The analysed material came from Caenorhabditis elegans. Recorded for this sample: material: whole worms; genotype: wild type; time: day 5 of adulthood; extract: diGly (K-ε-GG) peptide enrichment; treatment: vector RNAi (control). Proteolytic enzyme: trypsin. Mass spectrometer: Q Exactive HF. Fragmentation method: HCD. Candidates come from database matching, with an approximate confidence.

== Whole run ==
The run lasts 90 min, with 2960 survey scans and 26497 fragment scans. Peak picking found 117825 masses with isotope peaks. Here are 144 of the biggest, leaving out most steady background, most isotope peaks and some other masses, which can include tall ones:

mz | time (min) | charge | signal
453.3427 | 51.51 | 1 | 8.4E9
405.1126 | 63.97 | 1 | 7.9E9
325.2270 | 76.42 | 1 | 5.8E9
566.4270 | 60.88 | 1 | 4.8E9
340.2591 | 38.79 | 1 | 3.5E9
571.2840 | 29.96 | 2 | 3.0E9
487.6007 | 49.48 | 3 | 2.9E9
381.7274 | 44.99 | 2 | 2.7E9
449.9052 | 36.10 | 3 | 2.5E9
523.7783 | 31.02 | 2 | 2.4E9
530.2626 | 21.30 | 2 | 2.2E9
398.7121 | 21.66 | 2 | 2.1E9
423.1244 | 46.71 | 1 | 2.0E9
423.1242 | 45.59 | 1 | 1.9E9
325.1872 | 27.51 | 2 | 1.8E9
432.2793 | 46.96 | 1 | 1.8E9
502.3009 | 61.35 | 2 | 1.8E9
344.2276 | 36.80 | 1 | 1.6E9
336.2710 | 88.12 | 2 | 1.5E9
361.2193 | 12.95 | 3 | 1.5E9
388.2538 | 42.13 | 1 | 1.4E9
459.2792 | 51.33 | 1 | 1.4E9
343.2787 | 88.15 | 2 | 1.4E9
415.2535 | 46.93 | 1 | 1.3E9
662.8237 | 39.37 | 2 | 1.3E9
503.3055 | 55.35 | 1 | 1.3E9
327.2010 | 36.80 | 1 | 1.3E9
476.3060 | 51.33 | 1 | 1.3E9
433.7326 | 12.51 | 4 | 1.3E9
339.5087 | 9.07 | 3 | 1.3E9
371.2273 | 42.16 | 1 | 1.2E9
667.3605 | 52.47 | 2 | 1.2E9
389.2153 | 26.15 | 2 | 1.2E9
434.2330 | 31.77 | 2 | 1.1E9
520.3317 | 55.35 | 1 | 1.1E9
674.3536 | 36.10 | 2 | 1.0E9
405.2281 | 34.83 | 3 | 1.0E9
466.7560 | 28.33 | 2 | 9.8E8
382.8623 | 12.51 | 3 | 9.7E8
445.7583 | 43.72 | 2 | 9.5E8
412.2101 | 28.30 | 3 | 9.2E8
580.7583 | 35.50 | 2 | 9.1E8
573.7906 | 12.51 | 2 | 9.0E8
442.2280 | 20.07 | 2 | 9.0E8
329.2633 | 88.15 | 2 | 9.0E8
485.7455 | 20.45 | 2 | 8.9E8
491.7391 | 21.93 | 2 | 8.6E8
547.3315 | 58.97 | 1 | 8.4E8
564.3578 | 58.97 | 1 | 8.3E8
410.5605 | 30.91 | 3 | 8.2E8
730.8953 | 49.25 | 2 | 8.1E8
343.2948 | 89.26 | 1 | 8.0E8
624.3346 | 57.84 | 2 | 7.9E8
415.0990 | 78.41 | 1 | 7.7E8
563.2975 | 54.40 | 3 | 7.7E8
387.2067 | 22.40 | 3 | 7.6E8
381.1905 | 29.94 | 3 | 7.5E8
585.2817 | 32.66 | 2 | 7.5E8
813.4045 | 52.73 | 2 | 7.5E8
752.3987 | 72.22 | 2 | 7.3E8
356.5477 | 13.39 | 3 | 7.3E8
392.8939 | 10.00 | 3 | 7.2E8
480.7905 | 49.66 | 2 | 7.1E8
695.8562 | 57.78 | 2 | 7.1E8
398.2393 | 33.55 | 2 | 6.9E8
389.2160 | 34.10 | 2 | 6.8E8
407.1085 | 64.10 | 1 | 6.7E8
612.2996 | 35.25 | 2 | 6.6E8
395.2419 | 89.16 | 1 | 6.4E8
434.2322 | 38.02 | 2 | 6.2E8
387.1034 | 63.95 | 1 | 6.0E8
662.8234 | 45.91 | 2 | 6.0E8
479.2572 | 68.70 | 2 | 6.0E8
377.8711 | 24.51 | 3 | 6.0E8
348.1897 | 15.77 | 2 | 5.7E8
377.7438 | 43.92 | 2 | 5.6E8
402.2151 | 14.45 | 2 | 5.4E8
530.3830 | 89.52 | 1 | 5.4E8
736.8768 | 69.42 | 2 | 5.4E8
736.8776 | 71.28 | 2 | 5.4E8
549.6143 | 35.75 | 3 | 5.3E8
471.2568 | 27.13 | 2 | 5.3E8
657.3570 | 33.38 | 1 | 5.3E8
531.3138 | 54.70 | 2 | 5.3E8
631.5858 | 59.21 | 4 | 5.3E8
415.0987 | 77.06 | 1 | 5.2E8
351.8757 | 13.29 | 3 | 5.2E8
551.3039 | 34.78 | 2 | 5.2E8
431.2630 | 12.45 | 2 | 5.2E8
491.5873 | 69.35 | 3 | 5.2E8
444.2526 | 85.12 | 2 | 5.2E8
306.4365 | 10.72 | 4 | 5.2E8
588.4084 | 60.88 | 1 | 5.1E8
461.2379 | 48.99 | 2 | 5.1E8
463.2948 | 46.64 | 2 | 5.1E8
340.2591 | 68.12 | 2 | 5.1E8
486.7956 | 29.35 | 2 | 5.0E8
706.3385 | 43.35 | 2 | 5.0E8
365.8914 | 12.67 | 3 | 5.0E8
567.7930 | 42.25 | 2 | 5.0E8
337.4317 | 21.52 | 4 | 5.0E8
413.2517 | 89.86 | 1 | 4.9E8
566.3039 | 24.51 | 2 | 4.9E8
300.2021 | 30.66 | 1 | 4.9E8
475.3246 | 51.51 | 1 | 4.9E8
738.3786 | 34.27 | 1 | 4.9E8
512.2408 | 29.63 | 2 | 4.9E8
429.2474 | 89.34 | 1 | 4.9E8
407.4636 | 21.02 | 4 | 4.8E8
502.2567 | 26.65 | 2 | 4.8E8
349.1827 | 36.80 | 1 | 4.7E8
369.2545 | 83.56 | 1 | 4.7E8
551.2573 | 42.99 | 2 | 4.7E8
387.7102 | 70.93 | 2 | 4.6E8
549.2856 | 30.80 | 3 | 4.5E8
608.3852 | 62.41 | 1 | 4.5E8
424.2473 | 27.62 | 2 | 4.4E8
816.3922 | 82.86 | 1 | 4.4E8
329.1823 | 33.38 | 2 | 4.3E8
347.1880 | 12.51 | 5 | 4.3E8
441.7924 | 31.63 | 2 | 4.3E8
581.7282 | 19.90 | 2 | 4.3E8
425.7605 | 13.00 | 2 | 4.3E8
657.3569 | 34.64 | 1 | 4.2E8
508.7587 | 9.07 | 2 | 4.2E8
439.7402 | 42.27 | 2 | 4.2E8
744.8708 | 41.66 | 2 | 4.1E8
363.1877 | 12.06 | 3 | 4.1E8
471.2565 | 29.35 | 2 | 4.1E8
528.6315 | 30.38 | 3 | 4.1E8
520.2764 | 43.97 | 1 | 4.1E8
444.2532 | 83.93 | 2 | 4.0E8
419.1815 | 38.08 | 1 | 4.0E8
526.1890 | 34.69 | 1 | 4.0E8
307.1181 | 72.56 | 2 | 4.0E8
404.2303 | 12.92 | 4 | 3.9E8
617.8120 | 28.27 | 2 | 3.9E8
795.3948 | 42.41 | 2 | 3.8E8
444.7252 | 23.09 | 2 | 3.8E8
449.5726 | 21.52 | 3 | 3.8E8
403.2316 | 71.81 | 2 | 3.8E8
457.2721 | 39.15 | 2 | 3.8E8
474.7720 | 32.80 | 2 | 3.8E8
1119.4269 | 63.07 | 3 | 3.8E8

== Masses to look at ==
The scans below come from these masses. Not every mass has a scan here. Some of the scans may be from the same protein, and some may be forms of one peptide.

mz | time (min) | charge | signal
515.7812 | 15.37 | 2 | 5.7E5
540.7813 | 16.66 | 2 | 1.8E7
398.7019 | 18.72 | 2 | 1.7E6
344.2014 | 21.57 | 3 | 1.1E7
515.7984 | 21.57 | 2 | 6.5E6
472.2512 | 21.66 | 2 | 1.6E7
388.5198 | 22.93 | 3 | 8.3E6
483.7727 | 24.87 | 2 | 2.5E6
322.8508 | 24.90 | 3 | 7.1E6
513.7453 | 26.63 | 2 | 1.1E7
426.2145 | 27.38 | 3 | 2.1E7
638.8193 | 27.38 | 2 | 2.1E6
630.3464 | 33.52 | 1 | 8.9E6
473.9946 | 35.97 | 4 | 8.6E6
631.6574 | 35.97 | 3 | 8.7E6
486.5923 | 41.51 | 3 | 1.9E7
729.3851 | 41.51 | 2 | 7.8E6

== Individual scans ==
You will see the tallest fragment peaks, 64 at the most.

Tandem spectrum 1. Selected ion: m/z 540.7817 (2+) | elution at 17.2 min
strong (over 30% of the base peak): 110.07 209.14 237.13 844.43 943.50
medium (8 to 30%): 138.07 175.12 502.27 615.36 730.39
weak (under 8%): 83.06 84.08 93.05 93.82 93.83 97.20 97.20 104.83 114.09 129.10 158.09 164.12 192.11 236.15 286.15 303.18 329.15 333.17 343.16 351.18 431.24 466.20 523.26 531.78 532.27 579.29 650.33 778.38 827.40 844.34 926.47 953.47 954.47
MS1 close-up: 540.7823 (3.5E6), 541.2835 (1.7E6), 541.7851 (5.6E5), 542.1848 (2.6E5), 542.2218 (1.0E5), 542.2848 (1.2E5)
Peak assignments:
175.12 y1
303.18 y2
431.24 y3
502.27 y4
615.36 y5
730.39 y6
844.43 y7
943.50 y8
237.13 b2
351.18 b3
466.20 b4
579.29 b5
650.33 b6
778.38 b7
158.09 y1-17
286.15 y2-17
827.40 y7-17
926.47 y8-17
333.17 b3-18
209.14 a2
531.78 precursor-18^2
532.27 precursor-17^2
329.15 int(VND)
343.16 int(NDL)
110.07 imm. H
Possible peptides: {"HVNDLAQQR": "high"}
Source protein: Paramyosin (unc-15, P10567)

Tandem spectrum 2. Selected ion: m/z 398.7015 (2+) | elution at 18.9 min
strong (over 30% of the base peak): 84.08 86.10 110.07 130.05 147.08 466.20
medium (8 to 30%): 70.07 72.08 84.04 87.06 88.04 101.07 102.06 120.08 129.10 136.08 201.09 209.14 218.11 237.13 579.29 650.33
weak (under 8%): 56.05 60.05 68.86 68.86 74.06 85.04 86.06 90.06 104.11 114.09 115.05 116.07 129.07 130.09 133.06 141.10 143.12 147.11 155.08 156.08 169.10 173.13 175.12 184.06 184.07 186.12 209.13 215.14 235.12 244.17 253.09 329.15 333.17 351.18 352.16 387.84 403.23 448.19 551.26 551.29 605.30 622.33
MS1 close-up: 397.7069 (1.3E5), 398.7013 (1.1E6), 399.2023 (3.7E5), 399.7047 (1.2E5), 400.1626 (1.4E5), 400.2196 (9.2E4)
Compared with scan 1, this peptide measures about 284.16 Da lighter. The peaks in common include scan 1's b2, b3, b4, b5 and b6. Moved by the same mass: that scan's y3 to 147.08 (y1 here), y4 to 218.11 (y2 here).
Peak assignments:
147.08 y1
218.11 y2
237.13 b2
351.18 b3
466.20 b4
579.29 b5
650.33 b6
129.07 y1-18
130.05 y1-17
201.09 y2-17
333.17 b3-18
448.19 b4-18
209.14 a2
551.29 a5
622.33 a6
329.15 int(VND)
72.08 imm. V
84.04 imm. Q-17
86.10 imm. L/I
87.06 imm. N
88.04 imm. D
101.07 imm. Q
110.07 imm. H
Possible peptides: {"HVNDLAQ": "fairly high"}
Source protein: Paramyosin (unc-15, P10567)

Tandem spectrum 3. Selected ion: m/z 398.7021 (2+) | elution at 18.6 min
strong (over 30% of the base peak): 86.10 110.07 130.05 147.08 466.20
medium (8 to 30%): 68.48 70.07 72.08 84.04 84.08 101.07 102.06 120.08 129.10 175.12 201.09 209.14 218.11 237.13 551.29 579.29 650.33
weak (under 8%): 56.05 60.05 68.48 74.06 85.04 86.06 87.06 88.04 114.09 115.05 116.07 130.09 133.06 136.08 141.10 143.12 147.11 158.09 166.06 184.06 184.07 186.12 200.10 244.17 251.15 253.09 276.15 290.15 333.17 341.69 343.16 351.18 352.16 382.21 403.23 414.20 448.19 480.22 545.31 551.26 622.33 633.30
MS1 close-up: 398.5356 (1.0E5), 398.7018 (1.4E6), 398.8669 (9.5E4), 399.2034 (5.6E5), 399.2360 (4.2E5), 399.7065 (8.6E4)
The same precursor as scan 2 and at about the same time. The peaks in common include scan 2's b2, b3, b4, b5, b6, y1 and y2.
Peak assignments:
147.08 y1
218.11 y2
237.13 b2
351.18 b3
466.20 b4
579.29 b5
290.15 b5^2
650.33 b6
130.05 y1-17
200.10 y2-18
201.09 y2-17
333.17 b3-18
448.19 b4-18
633.30 b6-17
209.14 a2
551.29 a5
622.33 a6
343.16 int(NDL)
414.20 int(NDLA)
72.08 imm. V
84.04 imm. Q-17
86.10 imm. L/I
87.06 imm. N
88.04 imm. D
101.07 imm. Q
110.07 imm. H
Possible peptides: {"HVNDLAQ": "fairly high"}
Source protein: Paramyosin (unc-15, P10567)

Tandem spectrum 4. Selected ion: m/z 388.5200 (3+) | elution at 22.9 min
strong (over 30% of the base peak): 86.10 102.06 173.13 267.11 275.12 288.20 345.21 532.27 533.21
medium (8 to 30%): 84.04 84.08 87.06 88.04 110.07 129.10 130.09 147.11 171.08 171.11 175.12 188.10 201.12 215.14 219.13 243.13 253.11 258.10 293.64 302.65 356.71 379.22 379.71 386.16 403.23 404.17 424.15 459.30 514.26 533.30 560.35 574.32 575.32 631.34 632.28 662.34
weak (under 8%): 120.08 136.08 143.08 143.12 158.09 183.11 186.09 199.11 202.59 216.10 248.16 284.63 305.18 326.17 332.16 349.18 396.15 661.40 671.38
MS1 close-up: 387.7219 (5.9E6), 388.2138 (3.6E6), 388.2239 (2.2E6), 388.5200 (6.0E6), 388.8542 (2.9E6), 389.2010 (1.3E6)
Peak assignments:
175.12 y1
288.20 y2
403.23 y3
532.27 y4
631.34 y5
275.12 b2
404.17 b3
202.59 b3^2
533.21 b4
267.11 b4^2
632.28 b5
158.09 y1-17
514.26 y4-18
386.16 b3-18
396.15 int(HEE)
84.04 imm. E-18
86.10 imm. L/I
88.04 imm. D
102.06 imm. E
110.07 imm. H
Possible peptides: {"HHEEVEDLR": "high"}
Source protein: Paramyosin (unc-15, P10567)

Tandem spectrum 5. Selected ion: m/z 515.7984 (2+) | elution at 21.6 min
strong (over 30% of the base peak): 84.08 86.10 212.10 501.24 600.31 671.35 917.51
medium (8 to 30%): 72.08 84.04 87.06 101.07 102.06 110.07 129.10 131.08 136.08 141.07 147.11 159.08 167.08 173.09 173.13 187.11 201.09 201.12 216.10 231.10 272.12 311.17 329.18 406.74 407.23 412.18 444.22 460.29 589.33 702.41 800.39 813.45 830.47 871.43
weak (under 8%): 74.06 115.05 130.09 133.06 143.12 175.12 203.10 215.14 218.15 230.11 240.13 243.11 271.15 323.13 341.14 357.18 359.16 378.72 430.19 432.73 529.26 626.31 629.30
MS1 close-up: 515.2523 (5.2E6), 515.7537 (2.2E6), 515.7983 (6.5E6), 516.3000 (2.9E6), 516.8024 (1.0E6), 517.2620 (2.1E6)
Peak assignments:
147.11 y1
218.15 y2
460.29 y3
589.33 y4
702.41 y5
830.47 y6
917.51 y7
201.12 b2
329.18 b3
813.45 b6
407.23 b6^2
129.10 y1-18
130.09 y1-17
406.74 y6-18^2
311.17 b3-18
173.13 a2
84.04 imm. E-18
84.08 imm. K-17
86.10 imm. L/I
101.07 imm. Q
102.06 imm. E
Possible peptides: {"ISQLEK[GG]AK": "high"}
Source protein: Paramyosin (unc-15, P10567)

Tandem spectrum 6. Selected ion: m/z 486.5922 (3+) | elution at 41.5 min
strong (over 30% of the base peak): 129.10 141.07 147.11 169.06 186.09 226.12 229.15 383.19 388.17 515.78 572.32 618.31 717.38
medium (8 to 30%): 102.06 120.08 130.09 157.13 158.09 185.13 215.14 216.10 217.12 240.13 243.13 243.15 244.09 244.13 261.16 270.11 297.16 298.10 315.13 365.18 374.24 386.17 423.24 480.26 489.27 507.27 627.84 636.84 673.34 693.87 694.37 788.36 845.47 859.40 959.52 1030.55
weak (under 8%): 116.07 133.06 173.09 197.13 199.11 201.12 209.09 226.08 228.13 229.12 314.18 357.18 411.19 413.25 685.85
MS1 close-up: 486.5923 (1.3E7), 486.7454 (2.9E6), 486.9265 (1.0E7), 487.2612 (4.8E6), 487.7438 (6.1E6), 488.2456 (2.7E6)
Peak assignments:
147.11 y1
261.16 y2
374.24 y3
489.27 y4
618.31 y5
717.38 y6
845.47 y7
423.24 y7^2
959.52 y8
480.26 y8^2
1030.55 y9
515.78 y9^2
572.32 y10^2
636.84 y11^2
693.87 y12^2
186.09 b2
315.13 b3
129.10 y1-18
130.09 y1-17
243.15 y2-18
244.13 y2-17
507.27 y9-17^2
627.84 y11-18^2
169.06 b2-17
298.10 b3-17
411.19 b4-17
158.09 a2
157.13 int(LA-28)
185.13 int(LA)
201.12 int(VE-28)
215.14 int(EL-28)
216.10 int(NE-28)
226.08 int(NE-18)
228.13 int(LN)
229.12 int(VE)
243.13 int(EL)
244.09 int(NE)
314.18 int(ANK)
357.18 int(NEL)
413.25 int(ANKV)
102.06 imm. E
694.37 y12^2 iso1
Possible peptides: {"ANELANKVEDLNK": "high"}
Source protein: Paramyosin (unc-15, P10567)

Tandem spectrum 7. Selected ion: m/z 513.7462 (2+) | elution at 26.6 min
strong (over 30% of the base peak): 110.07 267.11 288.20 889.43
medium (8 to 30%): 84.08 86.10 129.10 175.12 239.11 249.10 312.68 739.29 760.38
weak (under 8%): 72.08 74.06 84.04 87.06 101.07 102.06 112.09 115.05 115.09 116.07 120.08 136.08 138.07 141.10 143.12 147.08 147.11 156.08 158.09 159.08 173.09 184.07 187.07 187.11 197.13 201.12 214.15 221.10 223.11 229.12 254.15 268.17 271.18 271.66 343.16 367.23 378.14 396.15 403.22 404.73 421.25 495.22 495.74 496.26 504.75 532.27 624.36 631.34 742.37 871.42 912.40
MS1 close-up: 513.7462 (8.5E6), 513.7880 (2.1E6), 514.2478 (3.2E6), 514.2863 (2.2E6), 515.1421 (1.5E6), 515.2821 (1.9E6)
Against scan 4, the neutral mass is about 137.06 Da lighter. Shared peaks include scan 4's y1, y2, y4 and y5. Moved by the same mass: scan 4's b3 to 267.11 (b2 here), b4 to 396.15 (b3 here), b5 to 495.22 (b4 here).
Peak assignments:
175.12 y1
288.20 y2
532.27 y4
631.34 y5
760.38 y6
889.43 y7
267.11 b2
396.15 b3
495.22 b4
739.29 b6
158.09 y1-17
271.18 y2-17
742.37 y6-18
871.42 y7-18
249.10 b2-18
378.14 b3-18
239.11 a2
201.12 int(EV-28)
229.12 int(EV)
72.08 imm. V
84.04 imm. E-18
86.10 imm. L/I
102.06 imm. E
110.07 imm. H
112.09 imm. R-17
Possible peptides: {"HEEVEDLR": "high"}
Source protein: Paramyosin (unc-15, P10567)

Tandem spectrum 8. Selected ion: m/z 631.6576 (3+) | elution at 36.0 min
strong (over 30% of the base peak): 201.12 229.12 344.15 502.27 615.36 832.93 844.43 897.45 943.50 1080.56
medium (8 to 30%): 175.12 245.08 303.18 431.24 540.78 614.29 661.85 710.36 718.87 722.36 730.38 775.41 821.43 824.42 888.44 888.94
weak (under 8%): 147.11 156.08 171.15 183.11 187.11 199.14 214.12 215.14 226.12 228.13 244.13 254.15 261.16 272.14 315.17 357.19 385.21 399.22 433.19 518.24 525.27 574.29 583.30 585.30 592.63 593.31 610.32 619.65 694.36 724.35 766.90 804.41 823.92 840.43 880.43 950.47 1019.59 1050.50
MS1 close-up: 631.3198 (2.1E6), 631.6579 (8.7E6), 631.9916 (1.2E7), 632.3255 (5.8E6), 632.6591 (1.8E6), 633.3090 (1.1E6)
Relative to scan 1, this peptide measures about 812.40 Da heavier. Recurring here: that scan's y1, y2, y3, y4, y5, y6, y7 and y8.
Peak assignments:
175.12 y1
303.18 y2
431.24 y3
502.27 y4
615.36 y5
730.38 y6
844.43 y7
943.50 y8
1080.56 y9
540.78 y9^2
661.85 y10^2
718.87 y11^2
775.41 y12^2
832.93 y13^2
897.45 y14^2
229.12 b2
344.15 b3
950.47 b7
525.27 b8^2
710.36 y11-17^2
766.90 y12-17^2
823.92 y13-18^2
824.42 y13-17^2
888.44 y14-18^2
888.94 y14-17^2
201.12 a2
214.12 int(VN)
228.13 int(LN)
245.08 int(ED)
357.19 int(NK[GG])
585.30 int(DLNK[GG])
Possible peptides: {"VEDLNK[GG]HVNDLAQQR": "high"}
Source protein: Paramyosin (unc-15, P10567)

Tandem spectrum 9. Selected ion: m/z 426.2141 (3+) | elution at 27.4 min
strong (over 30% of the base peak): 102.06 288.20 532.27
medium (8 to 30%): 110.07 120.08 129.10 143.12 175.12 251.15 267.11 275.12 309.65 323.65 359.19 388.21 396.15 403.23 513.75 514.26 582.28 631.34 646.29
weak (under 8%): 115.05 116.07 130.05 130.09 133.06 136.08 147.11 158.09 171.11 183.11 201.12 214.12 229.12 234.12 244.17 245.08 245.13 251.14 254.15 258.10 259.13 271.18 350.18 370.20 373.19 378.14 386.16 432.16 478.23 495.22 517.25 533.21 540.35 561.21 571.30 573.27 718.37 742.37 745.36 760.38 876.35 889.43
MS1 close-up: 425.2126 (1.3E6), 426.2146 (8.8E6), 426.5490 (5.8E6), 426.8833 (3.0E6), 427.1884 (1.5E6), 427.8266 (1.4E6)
Relative to scan 4, this peptide measures about 113.08 Da heavier. Shared peaks include that scan's y1, y2, y3, y4 and y5. Shifted by that mass, divided by the ion's charge: scan 4's b2 to 388.21 (b3 here), b3 to 517.25 (b4 here), b3^2 to 259.13 (b4^2 here), b4 to 646.29 (b5 here), b4^2 to 323.65 (b5^2 here).
Peak assignments:
175.12 y1
288.20 y2
403.23 y3
532.27 y4
631.34 y5
760.38 y6
889.43 y7
513.75 y8^2
582.28 y9^2
251.15 b2
388.21 b3
517.25 b4
259.13 b4^2
646.29 b5
323.65 b5^2
745.36 b6
373.19 b6^2
495.22 b8^2
158.09 y1-17
271.18 y2-17
514.26 y4-18
742.37 y6-18
573.27 y9-18^2
370.20 b3-18
201.12 int(EV-28)
229.12 int(EV)
245.08 int(ED)
267.11 int(HE)
275.12 int(HH)
378.14 int(HEE-18)
396.15 int(HEE)
533.21 int(HHEE)
102.06 imm. E
110.07 imm. H
Possible peptides: {"LHHEEVEDLR": "high"}
Source protein: Paramyosin (unc-15, P10567)

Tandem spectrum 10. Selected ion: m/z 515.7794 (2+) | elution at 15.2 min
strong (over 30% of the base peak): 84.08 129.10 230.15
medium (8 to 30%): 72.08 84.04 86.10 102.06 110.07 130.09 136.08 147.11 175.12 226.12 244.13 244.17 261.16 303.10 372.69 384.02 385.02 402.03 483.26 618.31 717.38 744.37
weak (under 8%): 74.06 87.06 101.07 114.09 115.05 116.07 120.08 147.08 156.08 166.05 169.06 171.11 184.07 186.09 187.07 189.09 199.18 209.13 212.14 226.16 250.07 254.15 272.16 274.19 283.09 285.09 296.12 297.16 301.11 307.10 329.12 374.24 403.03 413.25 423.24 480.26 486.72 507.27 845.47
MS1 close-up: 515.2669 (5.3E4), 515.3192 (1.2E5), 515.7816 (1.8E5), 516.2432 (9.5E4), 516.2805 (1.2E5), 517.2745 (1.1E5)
Relative to scan 6, this peptide measures about 427.21 Da lighter. The peaks in common include scan 6's y1, y2, y3, y5, y6, y7, y7^2 and y8^2.
Peak assignments:
147.11 y1
261.16 y2
374.24 y3
618.31 y5
717.38 y6
845.47 y7
423.24 y7^2
480.26 y8^2
186.09 b2
413.25 b4
129.10 y1-18
130.09 y1-17
244.13 y2-17
169.06 b2-17
297.16 b3-17
507.27 precursor-17^2
72.08 imm. V
84.04 imm. E-18
84.08 imm. K-17
86.10 imm. L/I
87.06 imm. N
102.06 imm. E
Possible peptides: {"ANKVEDLNK": "high"}
Source protein: Paramyosin (unc-15, P10567)

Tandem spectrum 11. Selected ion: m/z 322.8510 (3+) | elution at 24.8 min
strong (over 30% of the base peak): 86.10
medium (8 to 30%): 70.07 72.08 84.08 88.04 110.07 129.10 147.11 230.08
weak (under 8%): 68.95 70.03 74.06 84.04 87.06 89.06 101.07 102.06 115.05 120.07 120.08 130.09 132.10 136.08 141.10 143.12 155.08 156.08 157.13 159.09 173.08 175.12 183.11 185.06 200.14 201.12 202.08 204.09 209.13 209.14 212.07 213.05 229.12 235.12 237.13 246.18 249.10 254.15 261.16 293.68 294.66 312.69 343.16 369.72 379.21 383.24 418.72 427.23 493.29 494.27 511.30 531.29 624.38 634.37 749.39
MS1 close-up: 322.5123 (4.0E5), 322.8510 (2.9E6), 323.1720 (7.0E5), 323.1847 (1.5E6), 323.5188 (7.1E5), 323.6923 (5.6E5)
Peak assignments:
147.11 y1
74.06 y1^2
246.18 y2
383.24 y3
511.30 y4
624.38 y5
312.69 y5^2
369.72 y6^2
427.23 y7^2
229.12 b2
343.16 b3
129.10 y1-18
130.09 y1-17
493.29 y4-18
494.27 y4-17
418.72 y7-17^2
201.12 a2
202.08 int(DN-28)
209.14 int(HV-28)
230.08 int(DN)
237.13 int(HV)
379.21 int(LQH)
72.08 imm. V
84.04 imm. Q-17
84.08 imm. K-17
86.10 imm. L/I
87.06 imm. N
88.04 imm. D
101.07 imm. Q
110.07 imm. H
Possible peptides: {"LDNLQHVK": "high"}
Source protein: Paramyosin (unc-15, P10567)

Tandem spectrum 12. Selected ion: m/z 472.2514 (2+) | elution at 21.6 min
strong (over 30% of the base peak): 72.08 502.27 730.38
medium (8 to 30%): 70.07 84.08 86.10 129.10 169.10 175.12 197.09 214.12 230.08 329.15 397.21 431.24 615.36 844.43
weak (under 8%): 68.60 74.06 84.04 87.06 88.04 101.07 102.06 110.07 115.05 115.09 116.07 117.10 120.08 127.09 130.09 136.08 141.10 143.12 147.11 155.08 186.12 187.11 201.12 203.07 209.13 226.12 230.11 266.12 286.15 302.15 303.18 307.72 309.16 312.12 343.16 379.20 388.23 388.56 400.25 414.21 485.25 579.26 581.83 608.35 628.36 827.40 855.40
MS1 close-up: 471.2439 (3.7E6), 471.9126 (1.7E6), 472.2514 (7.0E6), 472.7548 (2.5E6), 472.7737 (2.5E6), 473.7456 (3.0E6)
Against scan 1, the neutral mass is about 137.06 Da lighter. Recurring here: scan 1's y1, y2, y3, y4, y5, y6 and y7. Shifted by that mass: scan 1's b3 to 214.12 (b2 here), b4 to 329.15 (b3 here).
Peak assignments:
175.12 y1
303.18 y2
431.24 y3
502.27 y4
615.36 y5
730.38 y6
844.43 y7
214.12 b2
329.15 b3
286.15 y2-17
414.21 y3-17
485.25 y4-17
827.40 y7-17
197.09 b2-17
312.12 b3-17
186.12 a2
230.08 int(ND)
343.16 int(NDL)
72.08 imm. V
84.04 imm. Q-17
86.10 imm. L/I
87.06 imm. N
88.04 imm. D
101.07 imm. Q
Possible peptides: {"VNDLAQQR": "high"}
Source protein: Paramyosin (unc-15, P10567)

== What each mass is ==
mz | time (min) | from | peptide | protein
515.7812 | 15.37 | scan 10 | ANKVEDLNK | unc-15
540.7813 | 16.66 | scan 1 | HVNDLAQQR | unc-15
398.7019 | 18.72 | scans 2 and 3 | HVNDLAQ | unc-15
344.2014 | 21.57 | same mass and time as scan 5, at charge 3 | ISQLEK[GG]AK | unc-15
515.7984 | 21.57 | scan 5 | ISQLEK[GG]AK | unc-15
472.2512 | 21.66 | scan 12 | VNDLAQQR | unc-15
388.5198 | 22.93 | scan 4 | HHEEVEDLR | unc-15
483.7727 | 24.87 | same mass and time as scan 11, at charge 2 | LDNLQHVK | unc-15
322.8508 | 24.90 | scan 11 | LDNLQHVK | unc-15
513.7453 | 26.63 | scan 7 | HEEVEDLR | unc-15
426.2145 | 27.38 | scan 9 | LHHEEVEDLR | unc-15
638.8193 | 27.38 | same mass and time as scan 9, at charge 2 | LHHEEVEDLR | unc-15
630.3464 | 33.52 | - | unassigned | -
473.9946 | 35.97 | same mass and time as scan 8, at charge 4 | VEDLNK[GG]HVNDLAQQR | unc-15
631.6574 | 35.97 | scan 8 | VEDLNK[GG]HVNDLAQQR | unc-15
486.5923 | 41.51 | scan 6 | ANELANKVEDLNK | unc-15
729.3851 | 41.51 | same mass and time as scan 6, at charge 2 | ANELANKVEDLNK | unc-15

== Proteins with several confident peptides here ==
- Scans 1, 2, 3, 4, 5, 6, 7, 8, 9, 10, 11 and 12: 11 peptides of Paramyosin (unc-15, P10567). These scans cover residues 183-204, 225-232, 308-317 and 338-345 of its 872 residues.